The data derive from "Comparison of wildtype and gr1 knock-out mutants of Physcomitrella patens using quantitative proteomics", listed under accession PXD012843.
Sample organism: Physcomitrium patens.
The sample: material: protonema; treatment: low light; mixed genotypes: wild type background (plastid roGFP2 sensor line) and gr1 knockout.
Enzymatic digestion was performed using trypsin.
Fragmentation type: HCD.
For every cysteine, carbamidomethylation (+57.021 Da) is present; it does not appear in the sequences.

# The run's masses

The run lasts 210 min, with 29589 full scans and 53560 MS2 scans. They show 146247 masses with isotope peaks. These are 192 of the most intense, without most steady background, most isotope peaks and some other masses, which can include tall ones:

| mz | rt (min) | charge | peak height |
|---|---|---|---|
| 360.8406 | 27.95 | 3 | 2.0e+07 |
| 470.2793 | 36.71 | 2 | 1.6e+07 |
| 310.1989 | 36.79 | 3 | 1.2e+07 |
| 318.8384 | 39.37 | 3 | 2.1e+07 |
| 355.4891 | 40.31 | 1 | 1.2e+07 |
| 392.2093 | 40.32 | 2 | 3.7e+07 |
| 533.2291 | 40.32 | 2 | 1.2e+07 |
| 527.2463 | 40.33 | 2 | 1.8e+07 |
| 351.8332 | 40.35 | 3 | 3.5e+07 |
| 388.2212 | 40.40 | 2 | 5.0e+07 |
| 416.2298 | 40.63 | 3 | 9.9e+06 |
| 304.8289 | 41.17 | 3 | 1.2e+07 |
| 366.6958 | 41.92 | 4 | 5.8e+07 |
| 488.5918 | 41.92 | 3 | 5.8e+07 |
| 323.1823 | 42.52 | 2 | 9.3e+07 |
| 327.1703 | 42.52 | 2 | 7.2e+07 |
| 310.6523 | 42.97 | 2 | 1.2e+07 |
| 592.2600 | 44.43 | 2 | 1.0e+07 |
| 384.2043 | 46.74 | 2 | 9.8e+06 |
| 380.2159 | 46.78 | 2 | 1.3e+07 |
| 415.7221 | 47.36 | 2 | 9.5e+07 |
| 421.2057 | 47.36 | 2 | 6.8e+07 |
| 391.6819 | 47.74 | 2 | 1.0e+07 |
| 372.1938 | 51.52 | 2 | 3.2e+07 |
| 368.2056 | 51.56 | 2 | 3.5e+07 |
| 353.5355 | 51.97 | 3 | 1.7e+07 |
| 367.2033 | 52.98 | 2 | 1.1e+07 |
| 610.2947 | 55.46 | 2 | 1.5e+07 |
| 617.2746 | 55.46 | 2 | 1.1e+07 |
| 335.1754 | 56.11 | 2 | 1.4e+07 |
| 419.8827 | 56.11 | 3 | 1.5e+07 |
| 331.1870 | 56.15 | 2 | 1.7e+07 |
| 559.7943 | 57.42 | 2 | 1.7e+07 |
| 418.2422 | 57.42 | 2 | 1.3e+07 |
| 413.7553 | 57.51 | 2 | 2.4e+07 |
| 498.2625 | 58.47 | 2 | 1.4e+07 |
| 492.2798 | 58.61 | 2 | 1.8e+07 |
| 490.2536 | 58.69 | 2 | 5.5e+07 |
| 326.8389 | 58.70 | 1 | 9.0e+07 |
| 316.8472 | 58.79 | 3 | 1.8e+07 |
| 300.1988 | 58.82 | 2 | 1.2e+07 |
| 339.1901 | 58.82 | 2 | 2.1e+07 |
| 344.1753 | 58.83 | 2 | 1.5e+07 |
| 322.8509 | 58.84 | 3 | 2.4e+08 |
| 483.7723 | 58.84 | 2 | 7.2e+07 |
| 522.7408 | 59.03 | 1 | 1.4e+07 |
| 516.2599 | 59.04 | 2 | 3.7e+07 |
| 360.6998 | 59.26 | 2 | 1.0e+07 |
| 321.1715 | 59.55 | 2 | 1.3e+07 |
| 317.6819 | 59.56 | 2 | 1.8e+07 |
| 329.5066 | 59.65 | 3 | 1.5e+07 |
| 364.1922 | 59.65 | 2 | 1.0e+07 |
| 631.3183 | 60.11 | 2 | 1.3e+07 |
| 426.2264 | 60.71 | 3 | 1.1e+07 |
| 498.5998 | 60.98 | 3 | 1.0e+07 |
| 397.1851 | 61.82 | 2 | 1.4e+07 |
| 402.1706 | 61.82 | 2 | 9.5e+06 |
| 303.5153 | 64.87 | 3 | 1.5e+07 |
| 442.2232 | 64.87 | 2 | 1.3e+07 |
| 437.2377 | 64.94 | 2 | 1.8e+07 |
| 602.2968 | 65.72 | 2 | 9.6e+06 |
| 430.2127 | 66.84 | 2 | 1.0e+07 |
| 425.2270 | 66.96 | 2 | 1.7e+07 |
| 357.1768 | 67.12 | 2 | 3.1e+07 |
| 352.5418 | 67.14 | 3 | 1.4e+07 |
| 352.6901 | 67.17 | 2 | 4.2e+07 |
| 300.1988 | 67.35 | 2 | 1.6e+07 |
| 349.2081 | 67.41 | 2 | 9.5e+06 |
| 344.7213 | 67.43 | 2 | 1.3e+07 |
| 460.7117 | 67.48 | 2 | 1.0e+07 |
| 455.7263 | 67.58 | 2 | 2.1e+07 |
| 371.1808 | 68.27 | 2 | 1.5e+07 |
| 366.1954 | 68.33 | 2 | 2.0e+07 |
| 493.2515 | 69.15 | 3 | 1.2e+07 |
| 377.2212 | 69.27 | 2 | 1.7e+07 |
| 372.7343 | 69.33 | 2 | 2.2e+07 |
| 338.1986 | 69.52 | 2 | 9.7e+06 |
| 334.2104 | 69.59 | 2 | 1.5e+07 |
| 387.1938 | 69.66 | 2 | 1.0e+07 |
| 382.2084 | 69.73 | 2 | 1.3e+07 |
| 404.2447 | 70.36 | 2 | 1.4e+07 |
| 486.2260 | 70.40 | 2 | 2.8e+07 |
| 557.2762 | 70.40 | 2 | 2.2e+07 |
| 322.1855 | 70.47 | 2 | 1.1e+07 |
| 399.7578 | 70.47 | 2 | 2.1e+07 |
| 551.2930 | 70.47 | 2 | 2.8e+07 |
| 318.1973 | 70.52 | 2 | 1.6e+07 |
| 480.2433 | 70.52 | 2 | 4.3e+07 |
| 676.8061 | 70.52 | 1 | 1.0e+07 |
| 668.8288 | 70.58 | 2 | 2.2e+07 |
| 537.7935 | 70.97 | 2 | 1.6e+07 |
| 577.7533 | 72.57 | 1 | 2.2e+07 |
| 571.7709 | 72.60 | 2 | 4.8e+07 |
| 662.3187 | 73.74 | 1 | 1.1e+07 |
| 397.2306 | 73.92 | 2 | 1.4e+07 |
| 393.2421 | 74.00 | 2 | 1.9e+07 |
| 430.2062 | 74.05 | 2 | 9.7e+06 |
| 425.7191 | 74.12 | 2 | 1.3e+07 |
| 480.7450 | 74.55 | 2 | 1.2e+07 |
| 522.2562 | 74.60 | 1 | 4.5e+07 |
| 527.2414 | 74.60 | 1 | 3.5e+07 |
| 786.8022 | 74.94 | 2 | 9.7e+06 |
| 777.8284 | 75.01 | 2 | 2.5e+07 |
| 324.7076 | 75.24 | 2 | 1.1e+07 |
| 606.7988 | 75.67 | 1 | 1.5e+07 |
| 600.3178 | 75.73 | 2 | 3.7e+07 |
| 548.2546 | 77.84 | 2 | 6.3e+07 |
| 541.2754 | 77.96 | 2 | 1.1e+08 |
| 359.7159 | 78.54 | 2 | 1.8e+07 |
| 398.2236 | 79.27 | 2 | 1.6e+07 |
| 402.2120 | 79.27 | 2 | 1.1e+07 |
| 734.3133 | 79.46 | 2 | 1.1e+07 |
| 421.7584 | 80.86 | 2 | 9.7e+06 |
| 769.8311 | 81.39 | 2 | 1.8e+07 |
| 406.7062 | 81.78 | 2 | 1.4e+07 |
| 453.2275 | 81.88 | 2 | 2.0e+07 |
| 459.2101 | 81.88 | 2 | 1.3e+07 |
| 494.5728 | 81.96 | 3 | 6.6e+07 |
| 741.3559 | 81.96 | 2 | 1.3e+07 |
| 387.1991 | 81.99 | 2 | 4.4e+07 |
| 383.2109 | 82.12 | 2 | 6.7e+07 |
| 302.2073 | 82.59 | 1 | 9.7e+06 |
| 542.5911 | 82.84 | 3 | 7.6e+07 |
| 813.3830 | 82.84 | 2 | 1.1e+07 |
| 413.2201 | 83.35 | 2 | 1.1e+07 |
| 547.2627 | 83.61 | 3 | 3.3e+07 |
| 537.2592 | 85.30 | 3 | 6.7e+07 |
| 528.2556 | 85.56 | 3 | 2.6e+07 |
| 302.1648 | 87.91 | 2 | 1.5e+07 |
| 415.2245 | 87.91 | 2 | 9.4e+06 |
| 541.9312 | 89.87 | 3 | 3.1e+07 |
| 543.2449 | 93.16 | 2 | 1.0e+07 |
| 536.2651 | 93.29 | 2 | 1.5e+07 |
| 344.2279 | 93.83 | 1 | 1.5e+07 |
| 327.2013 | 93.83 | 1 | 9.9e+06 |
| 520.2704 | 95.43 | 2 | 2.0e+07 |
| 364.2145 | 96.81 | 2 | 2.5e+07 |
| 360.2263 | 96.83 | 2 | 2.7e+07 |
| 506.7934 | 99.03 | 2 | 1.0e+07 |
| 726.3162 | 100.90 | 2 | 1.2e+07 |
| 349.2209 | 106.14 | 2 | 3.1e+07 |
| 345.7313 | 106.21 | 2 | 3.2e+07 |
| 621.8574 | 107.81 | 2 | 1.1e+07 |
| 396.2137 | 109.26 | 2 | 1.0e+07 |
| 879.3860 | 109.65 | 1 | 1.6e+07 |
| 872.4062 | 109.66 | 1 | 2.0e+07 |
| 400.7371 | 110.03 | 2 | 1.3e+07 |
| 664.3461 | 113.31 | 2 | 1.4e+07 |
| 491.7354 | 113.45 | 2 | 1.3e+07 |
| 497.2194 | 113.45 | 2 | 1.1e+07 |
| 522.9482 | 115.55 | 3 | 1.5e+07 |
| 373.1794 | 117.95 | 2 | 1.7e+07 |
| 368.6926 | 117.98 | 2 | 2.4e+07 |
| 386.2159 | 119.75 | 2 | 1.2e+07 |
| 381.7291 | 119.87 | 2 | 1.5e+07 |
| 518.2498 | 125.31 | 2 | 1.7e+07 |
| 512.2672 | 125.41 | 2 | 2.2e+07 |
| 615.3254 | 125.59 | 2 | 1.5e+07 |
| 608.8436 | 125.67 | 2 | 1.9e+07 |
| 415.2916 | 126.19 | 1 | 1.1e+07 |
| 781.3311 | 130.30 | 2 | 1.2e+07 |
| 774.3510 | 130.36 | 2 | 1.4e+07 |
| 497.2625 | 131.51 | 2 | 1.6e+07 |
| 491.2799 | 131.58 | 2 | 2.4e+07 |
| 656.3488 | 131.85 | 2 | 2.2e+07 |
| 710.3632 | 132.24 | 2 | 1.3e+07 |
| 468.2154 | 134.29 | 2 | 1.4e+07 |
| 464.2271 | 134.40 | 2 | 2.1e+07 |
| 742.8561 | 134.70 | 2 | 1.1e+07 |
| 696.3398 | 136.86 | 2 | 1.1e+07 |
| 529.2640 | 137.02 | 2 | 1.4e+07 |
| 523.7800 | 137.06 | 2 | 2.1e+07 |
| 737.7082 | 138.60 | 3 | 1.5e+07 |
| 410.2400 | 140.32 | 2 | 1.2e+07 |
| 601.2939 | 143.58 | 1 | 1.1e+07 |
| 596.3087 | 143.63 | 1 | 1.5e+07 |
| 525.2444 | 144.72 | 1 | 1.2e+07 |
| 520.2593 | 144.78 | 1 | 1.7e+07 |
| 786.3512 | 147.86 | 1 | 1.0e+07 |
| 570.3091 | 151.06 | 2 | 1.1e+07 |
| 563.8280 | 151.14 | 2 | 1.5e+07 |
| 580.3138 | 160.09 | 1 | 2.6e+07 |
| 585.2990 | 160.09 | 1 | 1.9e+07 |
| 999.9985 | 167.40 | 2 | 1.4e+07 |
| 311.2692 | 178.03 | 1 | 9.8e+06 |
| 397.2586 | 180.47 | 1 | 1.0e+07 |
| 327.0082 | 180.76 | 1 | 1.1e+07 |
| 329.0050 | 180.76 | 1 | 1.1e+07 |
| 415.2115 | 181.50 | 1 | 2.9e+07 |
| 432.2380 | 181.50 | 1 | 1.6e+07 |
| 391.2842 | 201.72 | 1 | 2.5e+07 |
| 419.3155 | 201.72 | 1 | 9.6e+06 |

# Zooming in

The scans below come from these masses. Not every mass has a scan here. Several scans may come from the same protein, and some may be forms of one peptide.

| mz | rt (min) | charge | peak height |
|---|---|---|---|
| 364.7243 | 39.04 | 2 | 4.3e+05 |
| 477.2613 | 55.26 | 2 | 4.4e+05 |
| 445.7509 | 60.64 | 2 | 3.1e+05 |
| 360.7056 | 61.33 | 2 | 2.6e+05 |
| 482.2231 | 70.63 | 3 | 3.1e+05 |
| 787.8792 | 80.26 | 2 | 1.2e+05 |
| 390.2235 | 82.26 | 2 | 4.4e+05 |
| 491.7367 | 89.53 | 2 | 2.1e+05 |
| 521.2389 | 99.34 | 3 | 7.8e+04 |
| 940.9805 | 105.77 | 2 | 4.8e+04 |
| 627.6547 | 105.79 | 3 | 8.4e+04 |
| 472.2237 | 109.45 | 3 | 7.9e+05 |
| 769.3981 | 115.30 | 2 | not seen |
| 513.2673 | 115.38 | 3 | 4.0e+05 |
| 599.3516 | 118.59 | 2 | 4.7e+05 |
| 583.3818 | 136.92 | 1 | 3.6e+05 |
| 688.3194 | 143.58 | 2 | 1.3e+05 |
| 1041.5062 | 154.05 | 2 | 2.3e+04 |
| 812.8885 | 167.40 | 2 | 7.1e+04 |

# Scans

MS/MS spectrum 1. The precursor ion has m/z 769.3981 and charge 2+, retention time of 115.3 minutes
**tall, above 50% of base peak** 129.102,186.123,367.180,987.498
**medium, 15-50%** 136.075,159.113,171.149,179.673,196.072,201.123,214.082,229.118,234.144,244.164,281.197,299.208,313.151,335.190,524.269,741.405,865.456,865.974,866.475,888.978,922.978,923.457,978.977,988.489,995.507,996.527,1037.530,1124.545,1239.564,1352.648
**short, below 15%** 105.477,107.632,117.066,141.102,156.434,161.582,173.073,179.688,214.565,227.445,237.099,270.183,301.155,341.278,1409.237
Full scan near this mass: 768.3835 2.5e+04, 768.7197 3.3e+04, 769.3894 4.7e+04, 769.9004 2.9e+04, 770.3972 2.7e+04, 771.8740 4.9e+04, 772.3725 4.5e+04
Peptide: GKLDEEGYLSLTGR
P(correct): 90%
Protein: Uncharacterized protein (LOC112277050, A0A7I4CL31)
Explained peaks:
| m/z | ion |
|---|---|
| 136.075 | imm. Y |
| 186.123 | b2 |
| 281.197 | b3-H2O |
| 299.208 | b3 |
| 866.475 | y8 |
| 995.507 | y9 |
| 1124.545 | y10 |
| 1239.564 | y11 |
| 1352.648 | y12 |

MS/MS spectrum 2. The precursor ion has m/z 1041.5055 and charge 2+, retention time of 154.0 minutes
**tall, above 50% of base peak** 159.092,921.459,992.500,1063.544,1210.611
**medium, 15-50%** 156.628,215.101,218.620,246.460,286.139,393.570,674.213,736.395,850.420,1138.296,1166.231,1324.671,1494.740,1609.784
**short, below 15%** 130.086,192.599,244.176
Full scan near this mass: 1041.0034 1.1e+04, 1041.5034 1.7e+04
Peptide: VDAWDGNLFAAANSSSSGAIK with an M+1 precursor
P(correct): 99%
Protein: TCHQD class glutathione S-transferase (LOC112290949, A0A7I4ANA2)
Explained peaks:
| m/z | ion |
|---|---|
| 130.086 | y1-NH3 |
| 159.092 | imm. W |
| 215.101 | b2 |
| 286.139 | b3 |
| 736.395 | y8 |
| 850.420 | y9 |
| 921.459 | y10 |
| 992.500 | y11 |
| 1063.544 | y12 |
| 1210.611 | y13 |
| 1494.740 | y16 |
| 1609.784 | y17 |

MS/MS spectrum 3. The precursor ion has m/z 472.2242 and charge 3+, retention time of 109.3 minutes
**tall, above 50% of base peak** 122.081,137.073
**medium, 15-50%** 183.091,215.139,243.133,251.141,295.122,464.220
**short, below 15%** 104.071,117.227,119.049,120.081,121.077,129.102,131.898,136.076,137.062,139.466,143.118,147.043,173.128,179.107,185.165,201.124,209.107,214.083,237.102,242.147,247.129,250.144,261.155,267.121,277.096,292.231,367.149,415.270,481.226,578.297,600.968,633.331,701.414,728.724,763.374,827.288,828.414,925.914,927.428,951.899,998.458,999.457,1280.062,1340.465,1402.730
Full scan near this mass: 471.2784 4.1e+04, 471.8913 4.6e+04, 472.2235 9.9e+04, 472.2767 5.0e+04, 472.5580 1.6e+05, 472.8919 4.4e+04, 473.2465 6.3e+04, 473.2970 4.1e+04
Peptide: SLSEATGCEIYGK
P(correct): 40%
Protein: cysteine synthase (LOC112282839, A0A2K1KIT5), if the peptide is right
Explained peaks:
| m/z | ion |
|---|---|
| 129.102 | y1-H2O |
| 136.076 | imm. Y |
| 173.128 | a2 |
| 201.124 | b2 |
| 464.220 | y8^2+ |
| 927.428 | y8 |
| 998.458 | y9 |

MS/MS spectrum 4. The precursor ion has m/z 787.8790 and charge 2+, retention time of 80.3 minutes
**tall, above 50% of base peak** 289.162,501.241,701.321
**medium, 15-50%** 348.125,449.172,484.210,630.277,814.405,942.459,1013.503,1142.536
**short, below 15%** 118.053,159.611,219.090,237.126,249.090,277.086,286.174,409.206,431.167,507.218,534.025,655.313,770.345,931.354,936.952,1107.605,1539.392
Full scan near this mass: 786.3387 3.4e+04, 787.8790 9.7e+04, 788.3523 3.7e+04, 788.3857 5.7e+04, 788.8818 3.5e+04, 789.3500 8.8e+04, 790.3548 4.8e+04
Peptide: IATM(ox)EAQLAEPDNR
P(correct): 99%
Protein: TCHQD class glutathione S-transferase (LOC112290949, A0A7I4ANA2)
Explained peaks:
| m/z | ion |
|---|---|
| 249.090 | internal-TM(ox) |
| 277.086 | internal-M(ox)E |
| 286.174 | b3 |
| 289.162 | y2 |
| 449.172 | internal-ATM(ox)E |
| 484.210 | y4-NH3 |
| 501.241 | y4 |
| 630.277 | y5 |
| 701.321 | y6 |
| 814.405 | y7 |
| 942.459 | y8 |
| 1013.503 | y9 |
| 1142.536 | y10 |

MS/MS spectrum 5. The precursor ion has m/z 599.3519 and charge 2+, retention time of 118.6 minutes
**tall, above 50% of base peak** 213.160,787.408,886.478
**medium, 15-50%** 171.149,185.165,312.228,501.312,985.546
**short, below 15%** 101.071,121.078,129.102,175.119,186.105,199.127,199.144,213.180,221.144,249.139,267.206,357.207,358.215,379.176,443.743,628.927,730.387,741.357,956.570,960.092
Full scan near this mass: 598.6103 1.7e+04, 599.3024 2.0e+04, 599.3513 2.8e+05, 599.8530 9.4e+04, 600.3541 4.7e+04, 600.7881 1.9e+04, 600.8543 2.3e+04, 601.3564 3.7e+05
Peptide: VLVVGGGDGGVLR
P(correct): 99%
Protein: spermidine synthase (LOC112279130, A9RFU9)
Explained peaks:
| m/z | ion |
|---|---|
| 171.149 | internal-VV-CO |
| 175.119 | y1 |
| 185.165 | a2 |
| 199.144 | internal-VV |
| 213.160 | b2 |
| 312.228 | b3 |
| 443.743 | y10^2+ |
| 501.312 | y5 |
| 730.387 | y8 |
| 787.408 | y9 |
| 886.478 | y10 |
| 985.546 | y11 |

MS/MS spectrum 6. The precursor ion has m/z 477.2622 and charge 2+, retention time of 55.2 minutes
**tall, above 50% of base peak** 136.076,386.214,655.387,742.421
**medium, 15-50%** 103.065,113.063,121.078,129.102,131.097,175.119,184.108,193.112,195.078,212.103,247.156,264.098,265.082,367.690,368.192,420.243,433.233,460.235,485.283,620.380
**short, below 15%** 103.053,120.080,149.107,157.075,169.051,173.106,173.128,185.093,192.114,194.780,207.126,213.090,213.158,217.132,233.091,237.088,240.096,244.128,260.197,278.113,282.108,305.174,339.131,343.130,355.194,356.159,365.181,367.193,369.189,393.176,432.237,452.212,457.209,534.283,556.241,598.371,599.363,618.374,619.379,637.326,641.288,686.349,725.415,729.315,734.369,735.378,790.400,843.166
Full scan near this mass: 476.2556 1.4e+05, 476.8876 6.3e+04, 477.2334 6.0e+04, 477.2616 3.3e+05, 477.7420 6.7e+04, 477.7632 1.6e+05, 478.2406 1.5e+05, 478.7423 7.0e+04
Peptide: NPSGIVPNR
P(correct): 99%
Protein: assimilatory sulfite reductase (ferredoxin) (LOC112281345, A0A2K1KLS5)
Explained peaks:
| m/z | ion |
|---|---|
| 175.119 | y1 |
| 184.108 | a2 |
| 195.078 | b2-NH3 |
| 212.103 | b2 |
| 282.108 | b3-NH3 |
| 339.131 | b4-NH3 |
| 356.159 | b4 |
| 369.189 | y3-NH3 |
| 386.214 | y3 |
| 420.243 | y8^2+ |
| 452.212 | b5-NH3 |
| 485.283 | y4 |
| 598.371 | y5 |
| 655.387 | y6 |
| 742.421 | y7 |

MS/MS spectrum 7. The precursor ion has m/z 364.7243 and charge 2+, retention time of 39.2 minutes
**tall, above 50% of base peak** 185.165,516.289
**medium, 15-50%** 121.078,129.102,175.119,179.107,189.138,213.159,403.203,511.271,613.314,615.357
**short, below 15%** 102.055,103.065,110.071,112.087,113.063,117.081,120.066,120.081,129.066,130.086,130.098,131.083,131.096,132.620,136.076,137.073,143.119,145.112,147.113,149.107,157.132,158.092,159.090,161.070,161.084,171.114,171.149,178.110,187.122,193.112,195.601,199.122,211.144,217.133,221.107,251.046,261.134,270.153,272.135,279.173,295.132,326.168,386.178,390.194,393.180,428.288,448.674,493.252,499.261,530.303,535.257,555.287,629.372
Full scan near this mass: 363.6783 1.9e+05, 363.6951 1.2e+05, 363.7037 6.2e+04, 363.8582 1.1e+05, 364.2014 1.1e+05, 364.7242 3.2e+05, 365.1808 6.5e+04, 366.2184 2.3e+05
Peptide: unidentified

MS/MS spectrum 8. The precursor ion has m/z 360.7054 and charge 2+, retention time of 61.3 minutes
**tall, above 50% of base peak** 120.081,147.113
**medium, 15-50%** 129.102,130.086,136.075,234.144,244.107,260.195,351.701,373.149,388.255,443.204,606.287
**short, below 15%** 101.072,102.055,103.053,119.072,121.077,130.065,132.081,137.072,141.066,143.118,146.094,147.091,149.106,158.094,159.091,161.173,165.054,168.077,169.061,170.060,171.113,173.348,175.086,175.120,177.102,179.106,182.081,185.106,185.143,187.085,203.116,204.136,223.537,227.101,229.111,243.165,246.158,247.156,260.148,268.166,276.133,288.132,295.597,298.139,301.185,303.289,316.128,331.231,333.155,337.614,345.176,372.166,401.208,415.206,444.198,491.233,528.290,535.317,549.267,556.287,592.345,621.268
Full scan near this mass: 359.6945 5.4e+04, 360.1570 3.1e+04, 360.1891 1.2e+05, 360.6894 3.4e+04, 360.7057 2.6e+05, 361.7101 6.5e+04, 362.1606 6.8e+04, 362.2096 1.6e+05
Peptide: QGFGALK
P(correct): 99%
Protein: assimilatory sulfite reductase (ferredoxin) (LOC112281345, A0A2K1KLS5)
Explained peaks:
| m/z | ion |
|---|---|
| 101.072 | a1 |
| 120.081 | imm. F |
| 129.102 | y1-H2O |
| 130.086 | y1-NH3 |
| 147.113 | y1 |
| 158.094 | a2 |
| 168.077 | b2-H2O |
| 169.061 | b2-NH3 |
| 260.195 | y2 |
| 268.166 | y5^2+ |
| 276.133 | internal-FGA |
| 316.128 | b3-NH3 |
| 331.231 | y3 |
| 333.155 | b3 |
| 351.701 | parent-H2O^2+ |
| 372.166 | b4-H2O |
| 373.149 | b4-NH3 |
| 388.255 | y4 |
| 443.204 | b5-H2O |
| 535.317 | y5 |
| 556.287 | b6-H2O |
| 592.345 | y6 |

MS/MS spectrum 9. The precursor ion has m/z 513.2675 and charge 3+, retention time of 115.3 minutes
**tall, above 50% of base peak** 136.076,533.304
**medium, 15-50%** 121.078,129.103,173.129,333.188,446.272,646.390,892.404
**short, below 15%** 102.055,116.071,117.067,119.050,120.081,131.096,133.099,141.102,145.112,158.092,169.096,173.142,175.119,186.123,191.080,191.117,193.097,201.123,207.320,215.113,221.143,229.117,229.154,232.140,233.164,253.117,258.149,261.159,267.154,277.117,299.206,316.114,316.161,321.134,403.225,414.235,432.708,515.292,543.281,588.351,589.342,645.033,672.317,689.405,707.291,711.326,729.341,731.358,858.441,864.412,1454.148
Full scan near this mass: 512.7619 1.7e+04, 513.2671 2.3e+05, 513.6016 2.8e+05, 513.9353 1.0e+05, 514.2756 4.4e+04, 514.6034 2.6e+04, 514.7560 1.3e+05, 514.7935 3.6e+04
Peptide: GKLDEEGYLSLTGR
P(correct): 99%
Protein: Uncharacterized protein (LOC112277050, A0A7I4CL31)
Explained peaks:
| m/z | ion |
|---|---|
| 102.055 | imm. E |
| 136.076 | imm. Y |
| 141.102 | b3-H2O^2+ |
| 158.092 | y1-NH3 |
| 169.096 | b2-NH3 |
| 173.129 | internal-LS-CO |
| 175.119 | y1 |
| 186.123 | b2 |
| 201.123 | internal-LS |
| 215.113 | y2-NH3 |
| 229.117 | internal-LD |
| 232.140 | y2 |
| 258.149 | y5-H2O^2+ |
| 267.154 | y5^2+ |
| 299.206 | b3 |
| 316.114 | internal-EEG |
| 316.161 | y3-NH3 |
| 333.188 | y3 |
| 414.235 | b4 |
| 446.272 | y4 |
| 515.292 | y5-H2O |
| 533.304 | y5 |
| 543.281 | b5 |
| 646.390 | y6 |
| 672.317 | b6 |
| 711.326 | b7-H2O |
| 729.341 | b7 |
| 864.412 | a8 |
| 892.404 | b8 |

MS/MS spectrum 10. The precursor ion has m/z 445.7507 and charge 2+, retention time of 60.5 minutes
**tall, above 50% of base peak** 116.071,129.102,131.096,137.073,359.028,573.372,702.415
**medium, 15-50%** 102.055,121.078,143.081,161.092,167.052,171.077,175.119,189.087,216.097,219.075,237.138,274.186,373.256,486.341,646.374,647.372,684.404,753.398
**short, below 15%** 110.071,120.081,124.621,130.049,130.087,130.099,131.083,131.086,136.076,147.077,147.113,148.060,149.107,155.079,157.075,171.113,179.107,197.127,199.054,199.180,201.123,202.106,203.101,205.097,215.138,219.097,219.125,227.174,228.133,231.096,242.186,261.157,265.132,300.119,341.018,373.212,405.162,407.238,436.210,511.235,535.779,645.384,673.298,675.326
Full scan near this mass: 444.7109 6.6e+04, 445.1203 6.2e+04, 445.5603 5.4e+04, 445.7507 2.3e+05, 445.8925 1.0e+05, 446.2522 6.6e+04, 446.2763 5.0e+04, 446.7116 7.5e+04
Peptide: STESLVVR
P(correct): 99%
Protein: assimilatory sulfite reductase (ferredoxin) (LOC112281345, A0A2K1KLS5)
Explained peaks:
| m/z | ion |
|---|---|
| 102.055 | imm. E |
| 161.092 | a2 |
| 171.077 | b2-H2O |
| 175.119 | y1 |
| 189.087 | b2 |
| 274.186 | y2 |
| 300.119 | b3-H2O |
| 373.256 | y3 |
| 405.162 | b4 |
| 486.341 | y4 |
| 573.372 | y5 |
| 684.404 | y6-H2O |
| 702.415 | y6 |

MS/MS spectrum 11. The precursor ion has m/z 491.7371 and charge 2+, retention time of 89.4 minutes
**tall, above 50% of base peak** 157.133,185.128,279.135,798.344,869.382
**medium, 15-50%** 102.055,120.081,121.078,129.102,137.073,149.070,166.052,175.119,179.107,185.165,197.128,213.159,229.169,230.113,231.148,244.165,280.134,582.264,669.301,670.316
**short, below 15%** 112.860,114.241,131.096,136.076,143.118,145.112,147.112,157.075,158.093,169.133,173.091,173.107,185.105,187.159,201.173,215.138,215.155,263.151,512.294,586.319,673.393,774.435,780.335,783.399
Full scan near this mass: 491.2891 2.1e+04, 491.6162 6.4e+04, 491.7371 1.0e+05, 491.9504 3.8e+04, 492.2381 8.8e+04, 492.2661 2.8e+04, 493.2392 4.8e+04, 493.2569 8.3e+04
Peptide: LAESFMER
P(correct): 95%
Protein: assimilatory sulfite reductase (ferredoxin) (LOC112281345, A0A2K1KLS5)
Explained peaks:
| m/z | ion |
|---|---|
| 102.055 | imm. E |
| 120.081 | imm. F |
| 157.133 | a2 |
| 158.093 | y1-NH3 |
| 175.119 | y1 |
| 185.128 | b2 |
| 582.264 | y4 |
| 669.301 | y5 |
| 780.335 | y6-H2O |
| 798.344 | y6 |
| 869.382 | y7 |

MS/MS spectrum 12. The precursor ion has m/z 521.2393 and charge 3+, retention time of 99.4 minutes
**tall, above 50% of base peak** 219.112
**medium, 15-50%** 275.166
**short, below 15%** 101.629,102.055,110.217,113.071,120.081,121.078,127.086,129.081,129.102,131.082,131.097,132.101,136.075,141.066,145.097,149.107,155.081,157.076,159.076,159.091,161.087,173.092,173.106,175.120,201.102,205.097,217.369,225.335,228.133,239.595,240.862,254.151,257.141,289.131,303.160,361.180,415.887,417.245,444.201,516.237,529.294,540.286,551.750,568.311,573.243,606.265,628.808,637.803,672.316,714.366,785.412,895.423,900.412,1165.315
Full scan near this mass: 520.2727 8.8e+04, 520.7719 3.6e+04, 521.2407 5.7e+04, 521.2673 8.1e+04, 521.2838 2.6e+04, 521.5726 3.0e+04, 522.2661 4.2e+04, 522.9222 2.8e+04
Peptide: GTEATAMDIVEHCK
P(correct): 90%
Protein: Uncharacterized protein (LOC112277050, A0A7I4CL31)
Explained peaks:
| m/z | ion |
|---|---|
| 102.055 | imm. E |
| 129.102 | y1-H2O |
| 131.082 | a2 |
| 141.066 | b2-H2O |
| 159.076 | b2 |
| 289.131 | y2-H2O |
| 444.201 | y3 |
| 516.237 | y8^2+ |
| 551.750 | y9^2+ |
| 573.243 | y4 |
| 637.803 | y11^2+ |
| 672.316 | y5 |
| 785.412 | y6 |
| 900.412 | y7 |

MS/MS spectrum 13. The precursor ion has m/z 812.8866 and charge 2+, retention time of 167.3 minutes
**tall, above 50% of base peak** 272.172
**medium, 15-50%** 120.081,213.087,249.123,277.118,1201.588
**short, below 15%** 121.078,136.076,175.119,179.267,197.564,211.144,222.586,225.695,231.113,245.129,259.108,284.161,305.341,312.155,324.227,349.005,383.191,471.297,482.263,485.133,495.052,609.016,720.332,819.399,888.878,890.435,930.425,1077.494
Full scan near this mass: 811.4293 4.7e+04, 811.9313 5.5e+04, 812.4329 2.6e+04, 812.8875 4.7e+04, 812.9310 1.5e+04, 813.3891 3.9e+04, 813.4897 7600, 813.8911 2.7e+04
Peptide: EFFPDVAVGFEDPR
P(correct): 99%
Protein: spermidine synthase (LOC112279130, A9RFU9)
Explained peaks:
| m/z | ion |
|---|---|
| 120.081 | imm. F |
| 175.119 | y1 |
| 213.087 | internal-PD |
| 245.129 | internal-FP |
| 249.123 | a2 |
| 259.108 | b2-H2O |
| 272.172 | y2 |
| 277.118 | b2 |
| 312.155 | internal-PDV |
| 383.191 | internal-PDVA |
| 482.263 | internal-PDVAV |
| 720.332 | y6 |
| 819.399 | y7 |
| 890.435 | y8 |
| 1201.588 | y11 |

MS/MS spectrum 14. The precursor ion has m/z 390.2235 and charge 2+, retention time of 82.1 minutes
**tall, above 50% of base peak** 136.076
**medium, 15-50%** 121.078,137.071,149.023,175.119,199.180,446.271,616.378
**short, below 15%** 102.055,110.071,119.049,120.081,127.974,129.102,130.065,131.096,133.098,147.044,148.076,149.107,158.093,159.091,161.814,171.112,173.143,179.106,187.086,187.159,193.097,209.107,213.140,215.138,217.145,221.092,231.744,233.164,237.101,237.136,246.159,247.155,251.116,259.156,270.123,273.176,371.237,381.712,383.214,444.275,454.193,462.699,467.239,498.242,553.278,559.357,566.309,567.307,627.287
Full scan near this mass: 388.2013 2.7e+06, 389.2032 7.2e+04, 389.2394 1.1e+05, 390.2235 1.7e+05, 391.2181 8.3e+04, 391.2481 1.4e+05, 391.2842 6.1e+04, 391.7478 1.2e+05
Peptide: YGIGTLR
P(correct): 95%
Protein: assimilatory sulfite reductase (ferredoxin) (LOC112281345, A0A2K1KLS5)
Explained peaks:
| m/z | ion |
|---|---|
| 136.076 | imm. Y |
| 158.093 | y1-NH3 |
| 171.112 | internal-GI |
| 175.119 | y1 |
| 193.097 | a2 |
| 215.138 | internal-TL |
| 221.092 | b2 |
| 371.237 | y3-H2O |
| 381.712 | parent-NH3^2+ |
| 446.271 | y4 |
| 559.357 | y5 |
| 616.378 | y6 |

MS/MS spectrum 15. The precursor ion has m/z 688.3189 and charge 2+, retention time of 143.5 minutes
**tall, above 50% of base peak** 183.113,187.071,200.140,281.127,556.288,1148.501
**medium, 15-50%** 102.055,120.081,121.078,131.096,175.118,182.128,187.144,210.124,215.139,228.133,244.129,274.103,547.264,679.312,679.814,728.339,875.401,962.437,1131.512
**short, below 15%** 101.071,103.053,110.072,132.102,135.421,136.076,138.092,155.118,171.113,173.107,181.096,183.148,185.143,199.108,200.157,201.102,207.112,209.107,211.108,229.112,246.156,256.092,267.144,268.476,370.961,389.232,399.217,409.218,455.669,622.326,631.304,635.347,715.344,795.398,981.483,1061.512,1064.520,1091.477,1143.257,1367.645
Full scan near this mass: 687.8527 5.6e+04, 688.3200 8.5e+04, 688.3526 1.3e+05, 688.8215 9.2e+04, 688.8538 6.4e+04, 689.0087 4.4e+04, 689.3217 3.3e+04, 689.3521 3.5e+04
Peptide: QVGESFGDFSFR
P(correct): 99%
Protein: assimilatory sulfite reductase (ferredoxin) (LOC112281345, A0A2K1KLS5)
Explained peaks:
| m/z | ion |
|---|---|
| 101.071 | a1 |
| 102.055 | imm. E |
| 120.081 | imm. F |
| 175.118 | y1 |
| 187.071 | internal-GE |
| 200.140 | a2 |
| 210.124 | b2-H2O |
| 211.108 | b2-NH3 |
| 228.133 | b2 |
| 256.092 | internal-GES-H2O |
| 267.144 | b3-H2O |
| 274.103 | internal-GES |
| 409.218 | y3 |
| 556.288 | y4 |
| 679.312 | parent-H2O^2+ |
| 679.814 | parent-H2O^2+ iso1 |
| 728.339 | y6 |
| 875.401 | y7 |
| 962.437 | y8 |
| 1091.477 | y9 |
| 1148.501 | y10 |

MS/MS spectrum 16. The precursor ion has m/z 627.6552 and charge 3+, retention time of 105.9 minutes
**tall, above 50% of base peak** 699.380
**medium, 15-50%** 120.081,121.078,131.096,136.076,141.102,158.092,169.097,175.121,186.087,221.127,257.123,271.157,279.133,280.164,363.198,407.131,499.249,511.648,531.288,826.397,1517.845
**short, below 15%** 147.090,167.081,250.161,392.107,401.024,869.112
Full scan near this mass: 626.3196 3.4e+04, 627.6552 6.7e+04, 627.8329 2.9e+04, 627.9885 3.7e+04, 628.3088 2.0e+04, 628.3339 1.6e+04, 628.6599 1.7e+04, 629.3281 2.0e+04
Peptide: NAAELIAQDNAAPAPSTAR
P(correct): 90%
Protein: spermidine synthase (LOC112279130, A9RFU9)
Explained peaks:
| m/z | ion |
|---|---|
| 158.092 | a2 |
| 175.121 | y1 |
| 186.087 | b2 |
| 257.123 | b3 |
| 499.249 | b5 |
| 531.288 | y5 |
| 699.380 | y7 |

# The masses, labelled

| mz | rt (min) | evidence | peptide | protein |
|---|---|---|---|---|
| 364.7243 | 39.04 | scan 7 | unknown | - |
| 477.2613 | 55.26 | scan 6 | NPSGIVPNR | assimilatory sulfite reductase (ferredoxin) (A0A2K1KLS5) |
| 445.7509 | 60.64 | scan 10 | STESLVVR | assimilatory sulfite reductase (ferredoxin) (A0A2K1KLS5) |
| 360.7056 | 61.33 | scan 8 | QGFGALK | assimilatory sulfite reductase (ferredoxin) (A0A2K1KLS5) |
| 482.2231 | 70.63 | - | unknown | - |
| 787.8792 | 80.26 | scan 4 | IATM(ox)EAQLAEPDNR | TCHQD class glutathione S-transferase (A0A7I4ANA2) |
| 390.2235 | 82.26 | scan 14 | YGIGTLR | assimilatory sulfite reductase (ferredoxin) (A0A2K1KLS5) |
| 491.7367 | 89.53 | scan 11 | LAESFMER | assimilatory sulfite reductase (ferredoxin) (A0A2K1KLS5) |
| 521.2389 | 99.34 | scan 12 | GTEATAMDIVEHCK | Uncharacterized protein (A0A7I4CL31) |
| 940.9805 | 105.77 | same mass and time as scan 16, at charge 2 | NAAELIAQDNAAPAPSTAR | spermidine synthase (A9RFU9) |
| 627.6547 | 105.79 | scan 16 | NAAELIAQDNAAPAPSTAR | spermidine synthase (A9RFU9) |
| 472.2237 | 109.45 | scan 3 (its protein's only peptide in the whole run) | SLSEATGCEIYGK (only a guess) | cysteine synthase (A0A2K1KIT5), if the peptide is right (rests on one peptide) |
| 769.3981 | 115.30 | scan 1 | GKLDEEGYLSLTGR | Uncharacterized protein (A0A7I4CL31) |
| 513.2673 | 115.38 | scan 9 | GKLDEEGYLSLTGR | Uncharacterized protein (A0A7I4CL31) |
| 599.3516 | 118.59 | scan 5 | VLVVGGGDGGVLR | spermidine synthase (A9RFU9) |
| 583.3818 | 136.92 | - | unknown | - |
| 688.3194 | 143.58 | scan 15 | QVGESFGDFSFR | assimilatory sulfite reductase (ferredoxin) (A0A2K1KLS5) |
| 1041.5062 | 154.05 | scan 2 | VDAWDGNLFAAANSSSSGAIK with an M+1 precursor | TCHQD class glutathione S-transferase (A0A7I4ANA2) |
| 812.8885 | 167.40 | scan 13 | EFFPDVAVGFEDPR | spermidine synthase (A9RFU9) |

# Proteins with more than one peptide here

- Scans 1, 9 and 12: 2 peptides of Uncharacterized protein (LOC112277050, A0A7I4CL31). These scans cover residues 445-458 and 511-524 of its 564 residues.
- Scans 2 and 4: 2 peptides of TCHQD class glutathione S-transferase (LOC112290949, A0A7I4ANA2). These scans cover residues 162-182 and 210-223 of its 331 residues.
- Scans 5, 13 and 16: 3 peptides of spermidine synthase (LOC112279130, A9RFU9). These scans cover residues 18-36, 123-135 and 161-174 of its 341 residues.
- Scans 6, 8, 10, 11, 14 and 15: 6 peptides of assimilatory sulfite reductase (ferredoxin) (LOC112281345, A0A2K1KLS5). These scans cover residues 126-134, 146-152, 527-534, 573-580 and 602-620 of its 676 residues.